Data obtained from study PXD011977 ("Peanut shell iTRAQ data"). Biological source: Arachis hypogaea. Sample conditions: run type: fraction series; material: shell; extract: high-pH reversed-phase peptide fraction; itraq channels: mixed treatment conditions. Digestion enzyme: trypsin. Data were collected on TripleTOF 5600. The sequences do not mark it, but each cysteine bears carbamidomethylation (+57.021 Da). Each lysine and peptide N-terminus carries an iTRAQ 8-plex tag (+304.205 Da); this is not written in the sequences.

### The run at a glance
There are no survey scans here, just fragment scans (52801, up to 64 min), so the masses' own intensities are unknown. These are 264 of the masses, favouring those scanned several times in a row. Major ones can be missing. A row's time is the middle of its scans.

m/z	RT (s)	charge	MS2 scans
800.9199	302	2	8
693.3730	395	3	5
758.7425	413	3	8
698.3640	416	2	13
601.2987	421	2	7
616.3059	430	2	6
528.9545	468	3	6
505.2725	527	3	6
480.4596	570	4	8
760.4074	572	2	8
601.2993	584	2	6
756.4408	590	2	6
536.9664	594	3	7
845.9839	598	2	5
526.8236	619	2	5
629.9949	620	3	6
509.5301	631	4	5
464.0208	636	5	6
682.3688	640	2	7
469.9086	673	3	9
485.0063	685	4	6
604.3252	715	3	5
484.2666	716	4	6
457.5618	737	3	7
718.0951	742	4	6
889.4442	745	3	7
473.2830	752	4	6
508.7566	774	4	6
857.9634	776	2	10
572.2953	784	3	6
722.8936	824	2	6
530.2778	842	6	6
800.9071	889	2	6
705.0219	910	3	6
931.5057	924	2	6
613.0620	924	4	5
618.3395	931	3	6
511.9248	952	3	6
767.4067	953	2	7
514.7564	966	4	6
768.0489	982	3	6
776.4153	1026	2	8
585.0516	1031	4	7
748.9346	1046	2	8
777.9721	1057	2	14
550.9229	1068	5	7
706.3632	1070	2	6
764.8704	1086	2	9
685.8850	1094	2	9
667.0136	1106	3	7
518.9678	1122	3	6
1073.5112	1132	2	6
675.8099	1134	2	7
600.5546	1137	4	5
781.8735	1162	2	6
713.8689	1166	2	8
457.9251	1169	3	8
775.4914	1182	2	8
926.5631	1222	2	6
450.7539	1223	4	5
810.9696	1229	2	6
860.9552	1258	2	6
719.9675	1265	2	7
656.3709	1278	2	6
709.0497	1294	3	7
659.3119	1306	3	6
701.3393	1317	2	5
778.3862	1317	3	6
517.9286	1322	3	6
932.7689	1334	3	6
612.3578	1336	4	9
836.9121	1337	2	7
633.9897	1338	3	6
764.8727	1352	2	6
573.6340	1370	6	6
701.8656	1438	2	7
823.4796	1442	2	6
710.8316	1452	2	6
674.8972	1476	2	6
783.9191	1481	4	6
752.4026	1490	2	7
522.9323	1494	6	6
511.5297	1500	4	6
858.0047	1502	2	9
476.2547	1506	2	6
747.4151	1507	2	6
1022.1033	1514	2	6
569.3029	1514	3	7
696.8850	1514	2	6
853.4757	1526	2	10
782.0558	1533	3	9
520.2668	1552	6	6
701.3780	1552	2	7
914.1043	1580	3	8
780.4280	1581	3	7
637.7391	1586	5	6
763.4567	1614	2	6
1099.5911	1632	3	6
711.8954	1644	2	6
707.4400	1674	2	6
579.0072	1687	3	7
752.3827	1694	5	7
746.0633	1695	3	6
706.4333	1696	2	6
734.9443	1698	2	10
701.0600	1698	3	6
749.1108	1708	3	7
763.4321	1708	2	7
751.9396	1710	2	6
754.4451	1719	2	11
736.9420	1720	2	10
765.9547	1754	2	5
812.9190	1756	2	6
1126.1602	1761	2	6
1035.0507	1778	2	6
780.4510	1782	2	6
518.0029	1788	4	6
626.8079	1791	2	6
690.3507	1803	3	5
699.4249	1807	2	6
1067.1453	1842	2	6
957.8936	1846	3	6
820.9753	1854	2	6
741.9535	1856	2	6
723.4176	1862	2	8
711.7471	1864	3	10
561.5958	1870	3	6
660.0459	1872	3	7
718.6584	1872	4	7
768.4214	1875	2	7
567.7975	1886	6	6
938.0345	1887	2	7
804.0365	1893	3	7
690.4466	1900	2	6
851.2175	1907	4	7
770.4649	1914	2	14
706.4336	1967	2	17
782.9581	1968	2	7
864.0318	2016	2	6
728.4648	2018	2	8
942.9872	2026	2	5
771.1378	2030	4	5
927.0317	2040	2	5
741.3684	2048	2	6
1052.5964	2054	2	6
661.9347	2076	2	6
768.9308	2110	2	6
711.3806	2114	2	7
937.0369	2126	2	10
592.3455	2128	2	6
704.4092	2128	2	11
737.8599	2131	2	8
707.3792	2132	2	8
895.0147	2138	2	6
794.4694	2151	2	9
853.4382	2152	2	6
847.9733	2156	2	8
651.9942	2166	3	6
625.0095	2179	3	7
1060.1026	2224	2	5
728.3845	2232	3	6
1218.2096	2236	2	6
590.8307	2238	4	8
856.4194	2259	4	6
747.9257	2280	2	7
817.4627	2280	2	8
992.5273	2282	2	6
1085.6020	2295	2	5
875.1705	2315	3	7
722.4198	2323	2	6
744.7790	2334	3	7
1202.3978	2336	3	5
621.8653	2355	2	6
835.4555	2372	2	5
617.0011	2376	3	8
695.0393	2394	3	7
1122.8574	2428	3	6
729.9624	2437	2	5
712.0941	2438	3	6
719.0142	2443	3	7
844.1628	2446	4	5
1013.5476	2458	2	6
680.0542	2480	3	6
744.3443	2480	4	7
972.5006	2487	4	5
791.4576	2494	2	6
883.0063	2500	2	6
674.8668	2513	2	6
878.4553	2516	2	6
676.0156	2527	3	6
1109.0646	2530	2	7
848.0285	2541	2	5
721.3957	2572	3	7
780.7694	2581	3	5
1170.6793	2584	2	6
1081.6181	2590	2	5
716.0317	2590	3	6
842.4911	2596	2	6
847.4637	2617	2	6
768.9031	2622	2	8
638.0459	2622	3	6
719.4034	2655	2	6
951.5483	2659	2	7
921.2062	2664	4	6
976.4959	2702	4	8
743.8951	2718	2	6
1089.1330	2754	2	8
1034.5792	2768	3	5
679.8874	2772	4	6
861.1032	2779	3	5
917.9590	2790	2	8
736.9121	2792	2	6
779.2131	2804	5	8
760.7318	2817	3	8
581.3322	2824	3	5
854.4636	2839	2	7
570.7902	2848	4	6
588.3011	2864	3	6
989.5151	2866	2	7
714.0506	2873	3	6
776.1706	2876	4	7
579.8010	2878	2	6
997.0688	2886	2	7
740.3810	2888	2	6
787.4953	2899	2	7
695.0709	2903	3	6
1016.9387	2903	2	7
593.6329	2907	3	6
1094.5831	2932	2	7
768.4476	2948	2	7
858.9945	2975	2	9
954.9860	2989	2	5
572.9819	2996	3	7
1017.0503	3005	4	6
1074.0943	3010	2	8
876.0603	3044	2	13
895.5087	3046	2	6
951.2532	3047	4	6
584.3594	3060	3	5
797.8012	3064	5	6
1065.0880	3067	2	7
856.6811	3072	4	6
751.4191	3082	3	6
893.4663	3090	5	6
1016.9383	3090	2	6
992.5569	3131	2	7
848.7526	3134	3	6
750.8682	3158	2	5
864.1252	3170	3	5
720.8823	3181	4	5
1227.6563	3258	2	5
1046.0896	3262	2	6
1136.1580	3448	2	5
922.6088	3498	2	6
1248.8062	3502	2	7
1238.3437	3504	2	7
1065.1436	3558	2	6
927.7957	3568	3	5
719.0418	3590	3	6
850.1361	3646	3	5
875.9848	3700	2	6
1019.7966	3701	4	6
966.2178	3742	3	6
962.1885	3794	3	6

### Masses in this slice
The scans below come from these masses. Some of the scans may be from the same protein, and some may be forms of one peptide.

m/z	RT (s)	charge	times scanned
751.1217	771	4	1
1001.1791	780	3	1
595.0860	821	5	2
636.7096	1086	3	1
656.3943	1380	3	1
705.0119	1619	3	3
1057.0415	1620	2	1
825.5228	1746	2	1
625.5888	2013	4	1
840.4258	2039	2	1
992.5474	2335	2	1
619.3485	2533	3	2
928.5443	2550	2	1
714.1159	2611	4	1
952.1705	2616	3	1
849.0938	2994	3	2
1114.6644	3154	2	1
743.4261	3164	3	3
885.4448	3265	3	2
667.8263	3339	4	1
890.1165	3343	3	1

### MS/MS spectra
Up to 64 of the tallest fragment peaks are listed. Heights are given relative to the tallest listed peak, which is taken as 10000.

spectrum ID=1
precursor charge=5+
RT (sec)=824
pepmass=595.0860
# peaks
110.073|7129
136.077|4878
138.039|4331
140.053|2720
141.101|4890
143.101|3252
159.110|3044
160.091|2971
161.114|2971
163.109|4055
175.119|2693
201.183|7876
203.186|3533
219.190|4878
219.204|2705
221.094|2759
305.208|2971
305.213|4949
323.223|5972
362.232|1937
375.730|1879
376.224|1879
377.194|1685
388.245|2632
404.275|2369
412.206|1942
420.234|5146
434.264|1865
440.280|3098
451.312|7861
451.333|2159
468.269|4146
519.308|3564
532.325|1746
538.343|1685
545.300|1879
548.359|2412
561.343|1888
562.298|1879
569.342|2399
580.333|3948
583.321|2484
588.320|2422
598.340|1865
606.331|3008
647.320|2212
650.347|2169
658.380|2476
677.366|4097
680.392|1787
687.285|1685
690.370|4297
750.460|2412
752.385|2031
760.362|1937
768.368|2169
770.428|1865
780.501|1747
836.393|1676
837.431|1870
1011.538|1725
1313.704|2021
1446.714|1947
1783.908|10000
Fragment ions: 451.312 [y1] | 375.730 [y4++] | 420.234 [b1] | 519.308 [b2] | 606.331 [b3] | 677.366 [b4] | 1446.714 [y12-NH3] | 588.320 [b3-H2O] | 305.208 [intact tag]
Sequences that fit:
  DVSANDGESETVAATSQSPAPAMK (confidence 90%)
From: Enhancer of mRNA-decapping protein 4 WD40 repeat region domain-containing protein (Ahy_B04g069650, A0A444ZD55)

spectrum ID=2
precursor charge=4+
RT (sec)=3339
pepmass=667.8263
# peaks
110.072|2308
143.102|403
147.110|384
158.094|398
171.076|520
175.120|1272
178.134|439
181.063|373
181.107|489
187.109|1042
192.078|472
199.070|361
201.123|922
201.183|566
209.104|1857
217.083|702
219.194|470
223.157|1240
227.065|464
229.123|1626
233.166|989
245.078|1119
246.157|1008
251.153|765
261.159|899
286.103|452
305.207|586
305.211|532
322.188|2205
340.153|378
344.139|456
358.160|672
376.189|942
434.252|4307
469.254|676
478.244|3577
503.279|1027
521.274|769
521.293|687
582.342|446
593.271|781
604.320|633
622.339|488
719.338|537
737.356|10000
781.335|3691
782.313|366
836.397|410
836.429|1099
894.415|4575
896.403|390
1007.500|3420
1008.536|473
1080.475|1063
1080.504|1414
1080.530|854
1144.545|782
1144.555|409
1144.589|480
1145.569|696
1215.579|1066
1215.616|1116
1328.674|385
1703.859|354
Fragment ions: 175.120 [y1] | 246.157 [y2] | 478.244 [y4] | 593.271 [y5] | 781.335 [y7] | 894.415 [y8] | 1007.500 [y9] | 1144.555 [y10] | 1215.616 [y11] | 1328.674 [y12] | 1703.859 [y15] | 434.252 [b1] | 521.293 [b2] | 622.339 [b3] | 737.356 [b4] | 836.429 [b5] | 1080.504 [b7] | 158.094 [y1-NH3] | 503.279 [b2-H2O] | 604.320 [b3-H2O] | 719.338 [b4-H2O] | 181.107 [internal AH-CO] | 199.070 [internal TD-H2O] | 209.104 [internal AH] | 217.083 [internal TD] | 227.065 [internal ED-H2O] | 233.166 [internal LF-CO] | 245.078 [internal ED] | 261.159 [internal LF] | 322.188 [internal IAH] | 358.160 [internal EDL] | 376.189 [internal DLF] | 469.254 [internal FIAH] | 110.072 [immonium H] | 305.211 [intact tag]
Sequences that fit:
  ESTDVEDLFIAHIIGMDTMAR (confidence 99%)
From: Xylose isomerase (Ahy_B03g064806, A0A445A0D9)

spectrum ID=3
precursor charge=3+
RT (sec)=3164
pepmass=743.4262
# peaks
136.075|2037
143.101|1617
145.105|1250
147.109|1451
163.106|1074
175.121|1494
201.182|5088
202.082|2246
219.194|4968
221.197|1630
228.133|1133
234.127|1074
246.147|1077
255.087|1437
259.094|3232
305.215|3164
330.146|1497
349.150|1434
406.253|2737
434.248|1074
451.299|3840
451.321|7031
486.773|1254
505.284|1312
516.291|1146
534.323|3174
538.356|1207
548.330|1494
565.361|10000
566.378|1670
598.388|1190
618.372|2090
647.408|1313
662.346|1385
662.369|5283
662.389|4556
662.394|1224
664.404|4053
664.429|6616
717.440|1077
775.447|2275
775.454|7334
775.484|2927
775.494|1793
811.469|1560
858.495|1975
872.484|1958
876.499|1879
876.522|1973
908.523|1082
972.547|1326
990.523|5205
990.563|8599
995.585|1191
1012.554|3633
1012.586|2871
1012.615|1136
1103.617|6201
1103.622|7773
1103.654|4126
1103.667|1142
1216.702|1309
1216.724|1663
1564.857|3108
Fragment ions: 451.321 [y1] | 565.361 [y2] | 664.429 [y3] | 1012.586 [y6] | 406.253 [b1] | 534.323 [b2] | 662.369 [b3] | 775.454 [b4] | 876.499 [b5] | 990.563 [b6] | 1103.622 [b7] | 1216.724 [b8] | 1564.857 [b11] | 548.330 [y2-NH3] | 647.408 [y3-NH3] | 908.523 [y5-NH3] | 775.447 [y11-NH3++] | 858.495 [b5-H2O] | 972.547 [b6-H2O] | 202.082 [internal SN] | 228.133 [internal NL] | 349.150 [internal SNF] | 305.215 [intact tag]
Sequences that fit:
  TQQITNLISNFVNK (confidence 99%)
From: Enhancer of mRNA-decapping protein 4 WD40 repeat region domain-containing protein (Ahy_B04g069650, A0A444ZD55)

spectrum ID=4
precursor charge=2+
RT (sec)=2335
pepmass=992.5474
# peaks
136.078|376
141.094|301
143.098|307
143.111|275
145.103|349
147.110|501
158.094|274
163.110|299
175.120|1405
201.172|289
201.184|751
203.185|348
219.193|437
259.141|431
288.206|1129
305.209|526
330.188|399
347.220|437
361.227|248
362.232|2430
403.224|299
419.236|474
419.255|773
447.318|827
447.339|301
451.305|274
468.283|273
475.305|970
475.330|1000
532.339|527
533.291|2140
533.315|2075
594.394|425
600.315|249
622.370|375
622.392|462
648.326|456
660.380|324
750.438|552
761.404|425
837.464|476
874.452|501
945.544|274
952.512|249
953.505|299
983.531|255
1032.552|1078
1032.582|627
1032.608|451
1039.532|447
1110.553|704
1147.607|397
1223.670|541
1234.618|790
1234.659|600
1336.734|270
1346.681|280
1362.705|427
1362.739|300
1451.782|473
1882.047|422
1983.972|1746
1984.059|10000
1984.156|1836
Fragment ions: 175.120 [y1] | 648.326 [y6] | 761.404 [y7] | 945.544 [y9] | 1032.582 [y10] | 1147.607 [y11] | 1234.618 [y12] | 1362.705 [y13] | 362.232 [b1] | 622.392 [b3] | 750.438 [b4] | 837.464 [b5] | 952.512 [b6] | 1039.532 [b7] | 1110.553 [b8] | 1223.670 [b9] | 1336.734 [b10] | 1451.782 [b11] | 158.094 [y1-NH3] | 259.141 [y2-NH3] | 447.318 [a2] | 594.394 [a3] | 983.531 [parent-H2O++] | 1984.059 [parent]
Sequences that fit:
  GLFQSDSALLDSVATR (confidence 99%)
From: Peroxidase (Ahy_A03g015616, A0A445E0U7)

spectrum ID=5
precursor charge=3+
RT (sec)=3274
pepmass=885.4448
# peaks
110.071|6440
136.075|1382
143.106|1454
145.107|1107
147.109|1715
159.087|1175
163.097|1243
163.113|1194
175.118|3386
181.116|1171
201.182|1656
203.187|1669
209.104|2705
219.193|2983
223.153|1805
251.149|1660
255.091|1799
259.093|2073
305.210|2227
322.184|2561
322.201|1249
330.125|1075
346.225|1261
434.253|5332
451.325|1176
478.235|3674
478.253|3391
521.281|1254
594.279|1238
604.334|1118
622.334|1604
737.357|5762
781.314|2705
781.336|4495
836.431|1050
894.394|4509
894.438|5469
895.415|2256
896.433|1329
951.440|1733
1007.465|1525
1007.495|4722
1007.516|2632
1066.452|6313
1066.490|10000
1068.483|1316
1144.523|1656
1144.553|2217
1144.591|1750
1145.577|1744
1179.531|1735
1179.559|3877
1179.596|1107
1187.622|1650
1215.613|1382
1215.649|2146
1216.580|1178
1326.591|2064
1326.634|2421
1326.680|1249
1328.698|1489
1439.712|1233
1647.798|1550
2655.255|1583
Fragment ions: 175.118 [y1] | 478.253 [y4] | 781.336 [y7] | 1007.495 [y9] | 1144.553 [y10] | 1215.613 [y11] | 1328.698 [y12] | 434.253 [b1] | 521.281 [b2] | 622.334 [b3] | 737.357 [b4] | 836.431 [b5] | 951.440 [b6] | 1066.490 [b7] | 1179.559 [b8] | 1326.634 [b9] | 1439.712 [b10] | 1647.798 [b12] | 604.334 [b3-H2O] | 209.104 [internal AH] | 223.153 [internal HI-CO] | 251.149 [internal HI] | 322.184 [internal IAH] | 330.125 [internal DVD] | 110.071 [immonium H] | 305.210 [intact tag]
Sequences that fit:
  ESTDVDDLFIAHIIGMDTMAR (confidence 99%)
From: a variant or close relative of Xylose isomerase (Ahy_B03g064806, A0A445A0D9)

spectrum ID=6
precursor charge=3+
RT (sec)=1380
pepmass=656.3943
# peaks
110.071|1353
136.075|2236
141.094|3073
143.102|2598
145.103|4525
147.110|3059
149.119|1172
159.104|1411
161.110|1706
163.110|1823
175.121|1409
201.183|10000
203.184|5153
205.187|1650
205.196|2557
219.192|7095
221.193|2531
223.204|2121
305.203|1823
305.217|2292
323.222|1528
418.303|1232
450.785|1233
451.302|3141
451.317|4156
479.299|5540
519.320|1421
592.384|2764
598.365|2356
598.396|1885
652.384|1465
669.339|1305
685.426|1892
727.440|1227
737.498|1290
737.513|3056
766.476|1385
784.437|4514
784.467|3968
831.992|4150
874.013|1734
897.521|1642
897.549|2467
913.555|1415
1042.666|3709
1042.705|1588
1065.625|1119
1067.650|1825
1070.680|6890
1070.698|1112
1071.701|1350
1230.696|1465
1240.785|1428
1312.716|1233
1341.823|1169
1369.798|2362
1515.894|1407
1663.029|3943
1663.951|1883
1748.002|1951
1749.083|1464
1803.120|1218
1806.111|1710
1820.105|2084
Fragment ions: 451.317 [y1] | 598.396 [y2] | 727.440 [y3] | 784.437 [y4] | 897.521 [y5] | 1067.650 [y7] | 1230.696 [y8] | 737.513 [b1] | 450.785 [b2++] | 479.299 [b3++] | 1070.680 [b4] | 592.384 [b5++] | 1240.785 [b6] | 685.426 [b7++] | 136.075 [immonium Y]
Sequences that fit:
  KYGLIGEFK (confidence 99%)
From: Xylose isomerase (Ahy_B03g064806, A0A445A0D9)

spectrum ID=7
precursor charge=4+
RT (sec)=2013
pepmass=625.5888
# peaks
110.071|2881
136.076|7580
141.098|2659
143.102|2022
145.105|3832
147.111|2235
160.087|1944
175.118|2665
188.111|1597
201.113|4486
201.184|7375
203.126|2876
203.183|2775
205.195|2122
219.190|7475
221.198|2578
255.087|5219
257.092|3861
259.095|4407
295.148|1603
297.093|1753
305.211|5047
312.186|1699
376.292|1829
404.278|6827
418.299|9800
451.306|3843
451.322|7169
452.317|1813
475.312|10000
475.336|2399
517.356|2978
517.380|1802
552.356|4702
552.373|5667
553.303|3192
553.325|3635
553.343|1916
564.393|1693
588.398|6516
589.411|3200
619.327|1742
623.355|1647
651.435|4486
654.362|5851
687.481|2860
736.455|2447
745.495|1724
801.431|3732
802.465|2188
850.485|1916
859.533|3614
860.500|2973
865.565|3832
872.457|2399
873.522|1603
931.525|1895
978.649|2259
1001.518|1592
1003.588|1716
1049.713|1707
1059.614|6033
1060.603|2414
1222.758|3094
Fragment ions: 175.118 [y1] | 553.325 [y5] | 654.362 [y6] | 801.431 [y7] | 872.457 [y8] | 1001.518 [y9] | 418.299 [b1] | 517.356 [b2] | 1222.758 [b6] | 295.148 [y2-NH3] | 110.071 [immonium H] | 305.211 [intact tag]
Sequences that fit:
  LVSEGKFEEAFTGALHR (confidence 99%)
From: Enhancer of mRNA-decapping protein 4 WD40 repeat region domain-containing protein (Ahy_B04g069650, A0A444ZD55)

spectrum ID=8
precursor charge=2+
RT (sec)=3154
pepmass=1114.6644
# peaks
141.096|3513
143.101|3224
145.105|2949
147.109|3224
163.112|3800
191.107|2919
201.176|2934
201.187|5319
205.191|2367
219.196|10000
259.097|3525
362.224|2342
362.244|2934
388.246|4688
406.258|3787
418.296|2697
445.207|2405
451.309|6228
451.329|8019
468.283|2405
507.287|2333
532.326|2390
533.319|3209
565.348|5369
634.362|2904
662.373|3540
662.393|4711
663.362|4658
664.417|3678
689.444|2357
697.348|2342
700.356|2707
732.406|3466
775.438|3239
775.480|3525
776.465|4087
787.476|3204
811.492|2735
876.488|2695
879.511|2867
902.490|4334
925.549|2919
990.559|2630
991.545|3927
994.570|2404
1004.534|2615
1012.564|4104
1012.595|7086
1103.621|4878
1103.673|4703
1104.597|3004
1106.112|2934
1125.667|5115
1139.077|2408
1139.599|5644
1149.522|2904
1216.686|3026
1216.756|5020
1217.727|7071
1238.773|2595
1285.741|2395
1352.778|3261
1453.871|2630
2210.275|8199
Same neutral mass as scan 3, at another charge and at about the same time. Shared peaks include scan 3's b3, b5, b6, b7, y1, y2, y3 and y6.
Fragment ions: 451.309 [y1] | 565.348 [y2] | 664.417 [y3] | 811.492 [y4] | 925.549 [y5] | 1012.564 [y6] | 1125.667 [y7] | 1352.778 [y9] | 406.258 [b1] | 662.373 [b3] | 876.488 [b5] | 990.559 [b6] | 1103.621 [b7] | 994.570 [y6-H2O] | 775.438 [y11-NH3++] | 1285.741 [b9-H2O] | 1106.112 [parent-NH3++]
Sequences that fit:
  TQQITNLISNFVNK (confidence 99%)
From: Enhancer of mRNA-decapping protein 4 WD40 repeat region domain-containing protein (Ahy_B04g069650, A0A444ZD55)

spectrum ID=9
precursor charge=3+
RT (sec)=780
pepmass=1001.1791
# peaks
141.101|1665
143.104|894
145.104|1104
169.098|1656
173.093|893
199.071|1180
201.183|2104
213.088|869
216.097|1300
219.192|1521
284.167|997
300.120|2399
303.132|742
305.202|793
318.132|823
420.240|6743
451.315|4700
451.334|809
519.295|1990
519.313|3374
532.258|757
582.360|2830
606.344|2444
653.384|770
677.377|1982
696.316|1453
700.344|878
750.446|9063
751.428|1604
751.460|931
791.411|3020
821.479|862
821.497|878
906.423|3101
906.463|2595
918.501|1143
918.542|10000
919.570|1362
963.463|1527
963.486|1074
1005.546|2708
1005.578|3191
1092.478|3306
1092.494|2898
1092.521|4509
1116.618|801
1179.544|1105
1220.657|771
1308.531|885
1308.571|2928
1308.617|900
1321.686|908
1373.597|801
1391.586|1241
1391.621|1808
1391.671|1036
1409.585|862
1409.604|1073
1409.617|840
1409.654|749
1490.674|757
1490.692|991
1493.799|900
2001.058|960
Fragment ions: 451.315 [y1] | 582.360 [y2] | 653.384 [y3] | 750.446 [y4] | 821.479 [y5] | 918.542 [y6] | 1005.578 [y7] | 1220.657 [y9] | 1321.686 [y10] | 1493.799 [y12] | 420.240 [b1] | 519.313 [b2] | 606.344 [b3] | 677.377 [b4] | 791.411 [b5] | 906.463 [b6] | 963.463 [b7] | 1092.521 [b8] | 1179.544 [b9] | 1308.571 [b10] | 1409.617 [b11] | 1116.618 [y8-NH3] | 1391.621 [b11-H2O] | 1490.692 [b12-H2O] | 141.101 [internal PA-CO] | 169.098 [internal PA] | 173.093 [internal TA] | 216.097 [internal SQ] | 300.120 [internal SET-H2O] | 303.132 [internal SQS] | 318.132 [internal SET]
Sequences that fit:
  DVSANDGESETVTATSQSPAPAMK (confidence 99%)
From: a variant or close relative of Enhancer of mRNA-decapping protein 4 WD40 repeat region domain-containing protein (Ahy_B04g069650, A0A444ZD55)

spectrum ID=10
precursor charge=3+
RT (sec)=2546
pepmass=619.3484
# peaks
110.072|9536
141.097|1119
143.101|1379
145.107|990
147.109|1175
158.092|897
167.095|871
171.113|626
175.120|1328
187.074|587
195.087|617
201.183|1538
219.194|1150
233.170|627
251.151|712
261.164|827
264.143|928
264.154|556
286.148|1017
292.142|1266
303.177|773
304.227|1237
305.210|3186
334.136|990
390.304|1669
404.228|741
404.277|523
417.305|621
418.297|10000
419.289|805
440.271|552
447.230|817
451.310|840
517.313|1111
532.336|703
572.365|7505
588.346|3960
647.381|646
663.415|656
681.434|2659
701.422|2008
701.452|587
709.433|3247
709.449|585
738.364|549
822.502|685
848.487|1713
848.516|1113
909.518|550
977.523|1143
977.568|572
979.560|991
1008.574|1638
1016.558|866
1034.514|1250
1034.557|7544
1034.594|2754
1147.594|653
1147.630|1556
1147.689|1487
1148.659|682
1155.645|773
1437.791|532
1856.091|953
Fragment ions: 175.120 [y1] | 303.177 [y3] | 404.228 [y4] | 517.313 [y5] | 588.346 [y6] | 701.422 [y7] | 848.487 [y8] | 977.523 [y9] | 1034.557 [y10] | 1147.630 [y11] | 418.297 [b1] | 572.365 [b3] | 709.433 [b4] | 822.502 [b5] | 440.271 [b6++] | 1008.574 [b7] | 1155.645 [b8] | 158.092 [y1-NH3] | 286.148 [y3-NH3] | 1016.558 [y10-H2O] | 390.304 [a1] | 681.434 [a4] | 171.113 [internal LG] | 195.087 [internal GH] | 251.151 [internal HL] | 292.142 [internal PGH] | 110.072 [immonium H] | 305.210 [intact tag]
Sequences that fit:
  LPGHLGEFLALTGAR (confidence 99%)
From: 3-hydroxyisobutyryl-CoA hydrolase (Ahy_A10g050669, A0A445BA00)

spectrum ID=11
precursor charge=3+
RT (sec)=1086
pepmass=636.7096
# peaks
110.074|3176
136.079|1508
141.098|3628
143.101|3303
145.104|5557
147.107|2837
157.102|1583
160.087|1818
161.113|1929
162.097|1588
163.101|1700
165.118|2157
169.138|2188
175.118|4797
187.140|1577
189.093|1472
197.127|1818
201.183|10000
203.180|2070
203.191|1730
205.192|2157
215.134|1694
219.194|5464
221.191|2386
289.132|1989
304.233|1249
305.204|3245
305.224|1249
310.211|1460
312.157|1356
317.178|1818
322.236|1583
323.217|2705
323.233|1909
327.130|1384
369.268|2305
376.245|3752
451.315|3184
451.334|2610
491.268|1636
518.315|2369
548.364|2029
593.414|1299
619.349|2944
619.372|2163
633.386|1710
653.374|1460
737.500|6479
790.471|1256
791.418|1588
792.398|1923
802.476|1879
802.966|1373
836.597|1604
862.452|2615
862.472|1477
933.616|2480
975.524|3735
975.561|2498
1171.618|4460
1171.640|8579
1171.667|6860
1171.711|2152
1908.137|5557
Fragment ions: 175.118 [y1] | 518.315 [y4] | 619.349 [y5] | 791.418 [y7] | 862.452 [y8] | 975.524 [y9] | 1171.640 [y11] | 737.500 [b1] | 933.616 [b3] | 289.132 [y2-NH3] | 1908.137 [parent] | 310.211 [internal PVI]
Sequences that fit:
  KPVIAGDTLVMR (confidence 99%)
From: 3-hydroxyacyl-[acyl-carrier-protein] dehydratase (Ahy_A03g010542, A0A445DMN9)

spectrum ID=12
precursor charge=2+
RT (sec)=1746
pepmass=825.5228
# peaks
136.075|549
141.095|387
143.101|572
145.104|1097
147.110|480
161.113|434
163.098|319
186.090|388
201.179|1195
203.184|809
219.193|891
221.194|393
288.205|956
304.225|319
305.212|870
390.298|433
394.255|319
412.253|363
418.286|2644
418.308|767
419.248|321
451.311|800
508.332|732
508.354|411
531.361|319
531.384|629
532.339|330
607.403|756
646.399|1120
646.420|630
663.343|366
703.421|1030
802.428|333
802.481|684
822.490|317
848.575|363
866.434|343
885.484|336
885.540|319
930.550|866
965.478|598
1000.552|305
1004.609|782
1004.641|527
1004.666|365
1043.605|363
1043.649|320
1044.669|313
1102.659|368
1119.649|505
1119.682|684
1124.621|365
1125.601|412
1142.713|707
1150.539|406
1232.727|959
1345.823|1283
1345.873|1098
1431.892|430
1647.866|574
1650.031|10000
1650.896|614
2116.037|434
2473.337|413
Fragment ions: 451.311 [y1] | 508.332 [y2] | 607.403 [y3] | 1004.641 [y7] | 1119.682 [y8] | 1232.727 [y9] | 418.286 [b1] | 531.384 [b2] | 646.399 [b3] | 703.421 [b4] | 802.481 [b5] | 930.550 [b6] | 1043.649 [b7] | 1142.713 [b8] | 1102.659 [y8-NH3] | 390.298 [a1] | 1650.031 [parent] | 305.212 [intact tag]
Sequences that fit:
  LIDGVQLVGK (confidence 99%)
From: Enhancer of mRNA-decapping protein 4 WD40 repeat region domain-containing protein (Ahy_B04g069650, A0A444ZD55)

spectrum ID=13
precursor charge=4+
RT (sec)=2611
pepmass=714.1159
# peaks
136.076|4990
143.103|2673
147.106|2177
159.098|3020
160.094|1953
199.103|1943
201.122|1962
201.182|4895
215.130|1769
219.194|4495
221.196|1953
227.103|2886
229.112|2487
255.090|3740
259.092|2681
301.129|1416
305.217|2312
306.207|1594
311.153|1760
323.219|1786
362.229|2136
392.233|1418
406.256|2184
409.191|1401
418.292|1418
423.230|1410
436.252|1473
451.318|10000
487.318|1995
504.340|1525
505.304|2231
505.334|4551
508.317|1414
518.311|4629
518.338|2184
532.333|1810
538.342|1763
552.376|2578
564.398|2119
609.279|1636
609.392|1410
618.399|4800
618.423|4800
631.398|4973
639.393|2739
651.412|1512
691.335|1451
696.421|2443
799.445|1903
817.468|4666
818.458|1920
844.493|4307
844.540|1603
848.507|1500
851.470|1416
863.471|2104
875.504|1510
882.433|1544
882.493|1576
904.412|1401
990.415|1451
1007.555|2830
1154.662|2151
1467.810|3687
Fragment ions: 451.318 [y1] | 552.376 [y2] | 639.393 [y3] | 882.493 [y6] | 505.334 [b2] | 618.423 [b3] | 844.493 [b5] | 1007.555 [b6] | 1154.662 [b7] | 487.318 [b2-H2O] | 136.076 [immonium Y] | 305.217 [intact tag]
Sequences that fit:
  SLLPEYFPGSSFDNLGDASTK (confidence 90%)
From: Autophagy protein 5 (Ahy_B07g087479, A0A444YC95)

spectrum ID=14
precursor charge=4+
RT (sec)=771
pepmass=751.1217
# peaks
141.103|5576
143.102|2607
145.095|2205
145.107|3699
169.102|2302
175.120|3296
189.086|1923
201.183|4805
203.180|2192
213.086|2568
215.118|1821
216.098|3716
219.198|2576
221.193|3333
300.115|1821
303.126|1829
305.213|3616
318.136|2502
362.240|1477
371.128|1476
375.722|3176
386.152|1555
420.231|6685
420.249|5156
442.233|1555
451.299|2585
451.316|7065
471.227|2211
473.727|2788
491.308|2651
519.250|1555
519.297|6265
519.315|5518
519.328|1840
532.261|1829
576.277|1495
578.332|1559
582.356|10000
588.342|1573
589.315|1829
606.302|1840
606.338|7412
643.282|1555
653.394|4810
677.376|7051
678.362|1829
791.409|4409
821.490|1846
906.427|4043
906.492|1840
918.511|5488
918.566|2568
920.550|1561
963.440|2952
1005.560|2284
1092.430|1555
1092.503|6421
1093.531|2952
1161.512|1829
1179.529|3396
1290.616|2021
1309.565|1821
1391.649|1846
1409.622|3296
The same neutral mass as scan 9, in a different charge state and at about the same time. The peaks in common include that scan's b8, b9, b11, y1, y2, y3, y5 and y7.
Fragment ions: 451.316 [y1] | 582.356 [y2] | 653.394 [y3] | 375.722 [y4++] | 821.490 [y5] | 1005.560 [y7] | 420.231 [b1] | 519.315 [b2] | 606.338 [b3] | 677.376 [b4] | 791.409 [b5] | 906.427 [b6] | 1092.503 [b8] | 1179.529 [b9] | 1409.622 [b11] | 1161.512 [b9-H2O] | 491.308 [a2] | 578.332 [a3] | 303.126 [internal SQS] | 305.213 [intact tag]
Sequences that fit:
  DVSANDGESETVTATSQSPAPAMK (confidence 99%)
From: a variant or close relative of Enhancer of mRNA-decapping protein 4 WD40 repeat region domain-containing protein (Ahy_B04g069650, A0A444ZD55)

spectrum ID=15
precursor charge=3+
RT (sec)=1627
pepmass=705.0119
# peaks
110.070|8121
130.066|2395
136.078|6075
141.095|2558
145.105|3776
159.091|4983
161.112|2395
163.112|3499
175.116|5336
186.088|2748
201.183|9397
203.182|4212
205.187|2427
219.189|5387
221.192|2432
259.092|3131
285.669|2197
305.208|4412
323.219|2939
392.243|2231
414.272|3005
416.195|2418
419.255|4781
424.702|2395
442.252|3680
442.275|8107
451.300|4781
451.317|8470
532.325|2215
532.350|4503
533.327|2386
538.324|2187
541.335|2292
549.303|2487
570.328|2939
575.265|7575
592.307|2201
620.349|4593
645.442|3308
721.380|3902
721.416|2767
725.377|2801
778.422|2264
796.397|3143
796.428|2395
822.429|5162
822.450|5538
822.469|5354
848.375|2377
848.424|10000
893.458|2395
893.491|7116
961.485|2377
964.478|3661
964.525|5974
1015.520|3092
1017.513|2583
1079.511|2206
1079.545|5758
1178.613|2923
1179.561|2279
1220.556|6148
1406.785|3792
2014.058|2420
Fragment ions: 175.116 [y1] | 620.349 [y5] | 822.450 [y7] | 893.491 [y8] | 964.525 [y9] | 1079.545 [y10] | 442.275 [b1] | 570.328 [b2] | 285.669 [b2++] | 848.424 [b4] | 575.265 [b6++] | 1220.556 [b7] | 416.195 [b4-NH3++] | 414.272 [a1] | 110.070 [immonium H] | 136.078 [immonium Y] | 159.091 [immonium W]
Sequences that fit:
  HQYDWDAATTANFLR (confidence 99%)
From: Xylose isomerase (Ahy_B03g064806, A0A445A0D9)

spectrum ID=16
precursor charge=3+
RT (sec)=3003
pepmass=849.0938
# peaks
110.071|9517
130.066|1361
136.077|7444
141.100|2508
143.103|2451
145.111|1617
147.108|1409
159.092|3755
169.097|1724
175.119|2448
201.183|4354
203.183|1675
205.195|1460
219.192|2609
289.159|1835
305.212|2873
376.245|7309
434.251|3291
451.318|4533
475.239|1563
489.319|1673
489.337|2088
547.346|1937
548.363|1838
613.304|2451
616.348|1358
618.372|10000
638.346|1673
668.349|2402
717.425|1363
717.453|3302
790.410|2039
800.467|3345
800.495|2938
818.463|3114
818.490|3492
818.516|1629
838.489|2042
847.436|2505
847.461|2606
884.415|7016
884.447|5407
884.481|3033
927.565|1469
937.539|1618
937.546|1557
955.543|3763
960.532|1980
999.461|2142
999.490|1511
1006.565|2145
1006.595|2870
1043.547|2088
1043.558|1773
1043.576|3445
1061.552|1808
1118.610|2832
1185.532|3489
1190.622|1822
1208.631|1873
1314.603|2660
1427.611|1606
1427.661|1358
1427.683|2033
Fragment ions: 175.119 [y1] | 289.159 [y3] | 475.239 [y4] | 884.447 [y7] | 999.461 [y8] | 1185.532 [y10] | 1427.661 [y12] | 376.245 [b1] | 489.337 [b2] | 618.372 [b3] | 717.453 [b4] | 818.490 [b5] | 955.543 [b6] | 1118.610 [b7] | 616.348 [b8++] | 800.495 [b5-H2O] | 937.539 [b6-H2O] | 110.071 [immonium H] | 136.077 [immonium Y] | 159.092 [immonium W] | 305.212 [intact tag]
Sequences that fit:
  ALEVTHYLEGEN(deam)YVFWGGR (confidence 99%)
From: Xylose isomerase (Ahy_B03g064806, A0A445A0D9)

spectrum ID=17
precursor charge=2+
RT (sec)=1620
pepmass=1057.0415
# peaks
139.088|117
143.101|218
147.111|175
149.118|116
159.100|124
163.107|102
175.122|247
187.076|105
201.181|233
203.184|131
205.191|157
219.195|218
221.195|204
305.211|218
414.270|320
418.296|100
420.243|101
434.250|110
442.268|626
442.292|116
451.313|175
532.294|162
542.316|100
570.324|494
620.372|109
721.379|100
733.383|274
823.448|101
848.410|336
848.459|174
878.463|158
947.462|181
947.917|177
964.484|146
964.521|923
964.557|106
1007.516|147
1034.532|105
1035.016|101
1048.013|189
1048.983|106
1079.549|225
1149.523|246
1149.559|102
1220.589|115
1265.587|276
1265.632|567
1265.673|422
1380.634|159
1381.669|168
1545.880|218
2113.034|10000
Same neutral mass as scan 15, at another charge and at about the same time. Shared peaks include that scan's b1, b2, b4, y1, y9 and y10.
Fragment ions: 175.122 [y1] | 964.521 [y9] | 1079.549 [y10] | 1265.632 [y11] | 1380.634 [y12] | 442.268 [b1] | 570.324 [b2] | 733.383 [b3] | 848.410 [b4] | 1149.523 [b6] | 532.294 [y4-NH3] | 414.270 [a1] | 1048.013 [parent-H2O++] | 2113.034 [parent] | 305.211 [intact tag]
Sequences that fit:
  HQYDWDAATTANFLR (confidence 99%)
From: Xylose isomerase (Ahy_B03g064806, A0A445A0D9)

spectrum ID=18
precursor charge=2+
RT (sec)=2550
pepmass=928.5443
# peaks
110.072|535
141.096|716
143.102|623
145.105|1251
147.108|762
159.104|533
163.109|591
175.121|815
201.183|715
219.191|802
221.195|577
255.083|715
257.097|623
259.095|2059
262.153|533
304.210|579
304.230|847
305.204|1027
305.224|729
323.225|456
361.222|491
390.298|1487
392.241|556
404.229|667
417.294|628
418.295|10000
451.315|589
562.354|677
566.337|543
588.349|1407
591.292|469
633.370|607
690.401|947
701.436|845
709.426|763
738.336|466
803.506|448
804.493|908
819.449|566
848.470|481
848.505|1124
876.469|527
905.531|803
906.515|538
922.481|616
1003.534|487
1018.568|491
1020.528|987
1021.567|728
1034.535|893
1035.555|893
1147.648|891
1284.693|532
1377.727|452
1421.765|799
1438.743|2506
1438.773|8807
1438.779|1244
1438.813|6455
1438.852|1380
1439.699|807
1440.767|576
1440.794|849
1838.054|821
The same neutral mass as scan 10, at another charge and at about the same time. Recurring here: that scan's b1, b4, y1, y4, y6, y7, y8 and y11.
Fragment ions: 175.121 [y1] | 404.229 [y4] | 588.349 [y6] | 701.436 [y7] | 848.505 [y8] | 1147.648 [y11] | 1284.693 [y12] | 1438.779 [y14] | 418.295 [b1] | 709.426 [b4] | 1421.765 [y14-NH3] | 804.493 [b5-H2O] | 390.298 [a1] | 591.292 [internal PGHLGE] | 110.072 [immonium H]
Sequences that fit:
  LPGHLGEFLALTGAR (confidence 99%)
From: 3-hydroxyisobutyryl-CoA hydrolase (Ahy_A10g050669, A0A445BA00)

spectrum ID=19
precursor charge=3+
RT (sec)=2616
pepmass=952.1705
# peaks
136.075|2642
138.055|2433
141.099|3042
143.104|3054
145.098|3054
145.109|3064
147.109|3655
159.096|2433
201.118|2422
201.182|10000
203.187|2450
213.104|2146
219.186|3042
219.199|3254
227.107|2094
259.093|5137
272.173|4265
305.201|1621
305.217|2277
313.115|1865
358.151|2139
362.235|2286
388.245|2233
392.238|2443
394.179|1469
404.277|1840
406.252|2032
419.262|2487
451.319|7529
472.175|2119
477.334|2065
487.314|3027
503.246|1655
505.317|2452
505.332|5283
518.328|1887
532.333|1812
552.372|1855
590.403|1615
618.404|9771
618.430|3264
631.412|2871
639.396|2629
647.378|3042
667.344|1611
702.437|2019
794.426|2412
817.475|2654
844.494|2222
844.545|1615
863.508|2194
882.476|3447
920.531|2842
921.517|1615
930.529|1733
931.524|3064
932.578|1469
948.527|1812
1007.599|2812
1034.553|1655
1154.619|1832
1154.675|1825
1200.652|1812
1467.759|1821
Fragment ions: 451.319 [y1] | 552.372 [y2] | 639.396 [y3] | 882.476 [y6] | 392.238 [b1] | 505.332 [b2] | 618.404 [b3] | 844.494 [b5] | 1154.619 [b7] | 487.314 [b2-H2O] | 477.334 [a2] | 590.403 [a3] | 503.246 [internal LPEY] | 136.075 [immonium Y]
Sequences that fit:
  SLLPEYFPGSSFDNLGDASTK isolated at M+1 (confidence 75%)
  SLLPEYFPGSSFDN(deam)LGDASTK (confidence 10%)
From: Autophagy protein 5 (Ahy_B07g087479, A0A444YC95)

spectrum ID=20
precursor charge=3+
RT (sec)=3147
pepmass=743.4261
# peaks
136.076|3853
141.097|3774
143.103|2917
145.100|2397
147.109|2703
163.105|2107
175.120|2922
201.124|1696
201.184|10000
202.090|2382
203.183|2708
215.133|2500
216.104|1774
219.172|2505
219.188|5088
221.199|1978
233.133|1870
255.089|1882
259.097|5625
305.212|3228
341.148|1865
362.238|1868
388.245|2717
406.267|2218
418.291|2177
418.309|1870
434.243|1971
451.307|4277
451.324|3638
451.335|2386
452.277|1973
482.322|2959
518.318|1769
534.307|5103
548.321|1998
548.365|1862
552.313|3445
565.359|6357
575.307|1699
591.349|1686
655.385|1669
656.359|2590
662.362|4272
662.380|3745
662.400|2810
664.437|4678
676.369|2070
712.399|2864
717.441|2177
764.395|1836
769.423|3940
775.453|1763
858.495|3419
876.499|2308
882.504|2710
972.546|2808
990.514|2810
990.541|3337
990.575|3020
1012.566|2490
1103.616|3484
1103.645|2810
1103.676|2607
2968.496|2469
The same precursor as scan 3 and at about the same time. Shared peaks include scan 3's b4, b5, b6, b7, y1, y2, y3 and y6.
Fragment ions: 451.324 [y1] | 565.359 [y2] | 664.437 [y3] | 1012.566 [y6] | 406.267 [b1] | 662.380 [b3] | 775.453 [b4] | 876.499 [b5] | 990.541 [b6] | 1103.645 [b7] | 858.495 [b5-H2O] | 972.546 [b6-H2O] | 305.212 [intact tag]
Sequences that fit:
  TQQITNLISNFVNK (confidence 99%)
From: Enhancer of mRNA-decapping protein 4 WD40 repeat region domain-containing protein (Ahy_B04g069650, A0A444ZD55)

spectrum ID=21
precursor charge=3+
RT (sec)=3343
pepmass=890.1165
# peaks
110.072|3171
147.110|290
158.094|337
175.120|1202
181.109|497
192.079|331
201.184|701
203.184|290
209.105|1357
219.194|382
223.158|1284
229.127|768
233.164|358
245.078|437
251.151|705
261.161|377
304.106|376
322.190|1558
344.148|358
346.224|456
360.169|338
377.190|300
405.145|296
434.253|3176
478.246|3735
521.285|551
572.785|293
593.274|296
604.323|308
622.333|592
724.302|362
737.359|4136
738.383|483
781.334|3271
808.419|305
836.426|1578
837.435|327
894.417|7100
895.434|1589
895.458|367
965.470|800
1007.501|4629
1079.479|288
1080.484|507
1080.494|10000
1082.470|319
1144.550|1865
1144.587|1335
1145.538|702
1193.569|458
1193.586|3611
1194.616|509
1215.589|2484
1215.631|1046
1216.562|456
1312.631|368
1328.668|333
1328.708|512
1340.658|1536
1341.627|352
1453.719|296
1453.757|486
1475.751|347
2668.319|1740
The same neutral mass as scan 2, at another charge and at about the same time. Shared peaks include that scan's y4, y5, y7, y8, y9, y10, y11 and y12.
Fragment ions: 175.120 [y1] | 377.190 [y3] | 478.246 [y4] | 593.274 [y5] | 724.302 [y6] | 781.334 [y7] | 894.417 [y8] | 1007.501 [y9] | 1144.550 [y10] | 572.785 [y10++] | 1215.589 [y11] | 1328.668 [y12] | 1475.751 [y13] | 738.383 [y13++] | 434.253 [b1] | 521.285 [b2] | 622.333 [b3] | 737.359 [b4] | 836.426 [b5] | 965.470 [b6] | 1080.494 [b7] | 1193.586 [b8] | 1340.658 [b9] | 1453.719 [b10] | 158.094 [y1-NH3] | 229.127 [y2-NH3] | 360.169 [y3-NH3] | 604.323 [b3-H2O] | 2668.319 [parent] | 233.164 [internal LF-CO] | 245.078 [internal ED] | 251.151 [internal HI] | 261.161 [internal LF] | 405.145 [internal GMDT] | 110.072 [immonium H] | 837.435 [b5 isotope]
Sequences that fit:
  ESTDVEDLFIAHIIGMDTMAR (confidence 99%)
From: Xylose isomerase (Ahy_B03g064806, A0A445A0D9)

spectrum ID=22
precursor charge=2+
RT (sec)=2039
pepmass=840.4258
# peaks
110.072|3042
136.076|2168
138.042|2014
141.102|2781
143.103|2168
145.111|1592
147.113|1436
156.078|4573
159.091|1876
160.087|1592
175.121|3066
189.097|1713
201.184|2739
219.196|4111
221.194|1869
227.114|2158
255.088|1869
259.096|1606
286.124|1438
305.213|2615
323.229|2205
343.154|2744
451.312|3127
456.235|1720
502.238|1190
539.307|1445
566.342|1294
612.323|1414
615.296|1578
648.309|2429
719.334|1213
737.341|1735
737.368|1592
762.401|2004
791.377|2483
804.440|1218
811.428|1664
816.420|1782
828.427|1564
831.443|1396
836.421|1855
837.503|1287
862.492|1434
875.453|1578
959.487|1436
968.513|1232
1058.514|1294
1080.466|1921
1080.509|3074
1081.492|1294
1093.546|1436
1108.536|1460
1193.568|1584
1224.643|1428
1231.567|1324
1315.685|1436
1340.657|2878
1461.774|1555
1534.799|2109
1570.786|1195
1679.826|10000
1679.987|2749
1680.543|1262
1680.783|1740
Relative to scan 2, this peptide measures about 988.44 Da lighter. The peaks in common include scan 2's b4, b5 and b7.
Fragment ions: 156.078 [y1] | 227.114 [y2] | 1058.514 [y9] | 737.368 [b4] | 836.421 [b5] | 1080.509 [b7] | 1193.568 [b8] | 1340.657 [b9] | 110.072 [immonium H] | 305.213 [intact tag]
Sequences that fit:
  ESTDVEDLFIAH (confidence 99%)
From: Xylose isomerase (Ahy_B03g064806, A0A445A0D9)

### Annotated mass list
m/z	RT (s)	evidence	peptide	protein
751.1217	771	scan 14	DVSANDGESETVTATSQSPAPAMK	a variant or close relative of Enhancer of mRNA-decapping protein 4 WD40 repeat region domain-containing protein (A0A444ZD55)
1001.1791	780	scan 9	DVSANDGESETVTATSQSPAPAMK	a variant or close relative of Enhancer of mRNA-decapping protein 4 WD40 repeat region domain-containing protein (A0A444ZD55)
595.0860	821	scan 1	DVSANDGESETVAATSQSPAPAMK	Enhancer of mRNA-decapping protein 4 WD40 repeat region domain-containing protein (A0A444ZD55)
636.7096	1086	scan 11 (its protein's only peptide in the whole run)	KPVIAGDTLVMR	3-hydroxyacyl-[acyl-carrier-protein] dehydratase (A0A445DMN9) (rests on one peptide)
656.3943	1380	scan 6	KYGLIGEFK	Xylose isomerase (A0A445A0D9)
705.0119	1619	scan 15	HQYDWDAATTANFLR	Xylose isomerase (A0A445A0D9)
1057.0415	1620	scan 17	HQYDWDAATTANFLR	Xylose isomerase (A0A445A0D9)
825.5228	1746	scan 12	LIDGVQLVGK	Enhancer of mRNA-decapping protein 4 WD40 repeat region domain-containing protein (A0A444ZD55)
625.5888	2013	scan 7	LVSEGKFEEAFTGALHR	Enhancer of mRNA-decapping protein 4 WD40 repeat region domain-containing protein (A0A444ZD55)
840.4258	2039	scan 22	ESTDVEDLFIAH	Xylose isomerase (A0A445A0D9)
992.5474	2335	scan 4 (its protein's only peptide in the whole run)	GLFQSDSALLDSVATR	Peroxidase (A0A445E0U7) (rests on one peptide)
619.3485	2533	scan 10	LPGHLGEFLALTGAR	3-hydroxyisobutyryl-CoA hydrolase (A0A445BA00)
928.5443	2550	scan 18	LPGHLGEFLALTGAR	3-hydroxyisobutyryl-CoA hydrolase (A0A445BA00)
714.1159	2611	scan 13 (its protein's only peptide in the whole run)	SLLPEYFPGSSFDNLGDASTK	Autophagy protein 5 (A0A444YC95) (rests on one peptide)
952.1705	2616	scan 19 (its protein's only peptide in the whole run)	SLLPEYFPGSSFDNLGDASTK isolated at M+1 (uncertain)	Autophagy protein 5 (A0A444YC95) (rests on one peptide)
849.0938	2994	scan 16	ALEVTHYLEGEN(deam)YVFWGGR	Xylose isomerase (A0A445A0D9)
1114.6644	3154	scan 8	TQQITNLISNFVNK	Enhancer of mRNA-decapping protein 4 WD40 repeat region domain-containing protein (A0A444ZD55)
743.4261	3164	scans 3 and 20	TQQITNLISNFVNK	Enhancer of mRNA-decapping protein 4 WD40 repeat region domain-containing protein (A0A444ZD55)
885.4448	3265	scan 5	ESTDVDDLFIAHIIGMDTMAR	a variant or close relative of Xylose isomerase (A0A445A0D9)
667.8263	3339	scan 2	ESTDVEDLFIAHIIGMDTMAR	Xylose isomerase (A0A445A0D9)
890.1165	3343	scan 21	ESTDVEDLFIAHIIGMDTMAR	Xylose isomerase (A0A445A0D9)

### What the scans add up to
- Scans 1, 3, 7, 8, 9, 12, 14 and 20: 5 peptides of Enhancer of mRNA-decapping protein 4 WD40 repeat region domain-containing protein (Ahy_B04g069650, A0A444ZD55) or of its close relatives.
- Scans 2, 5, 6, 15, 16, 17, 21 and 22: 6 peptides of Xylose isomerase (Ahy_B03g064806, A0A445A0D9) or of its close relatives.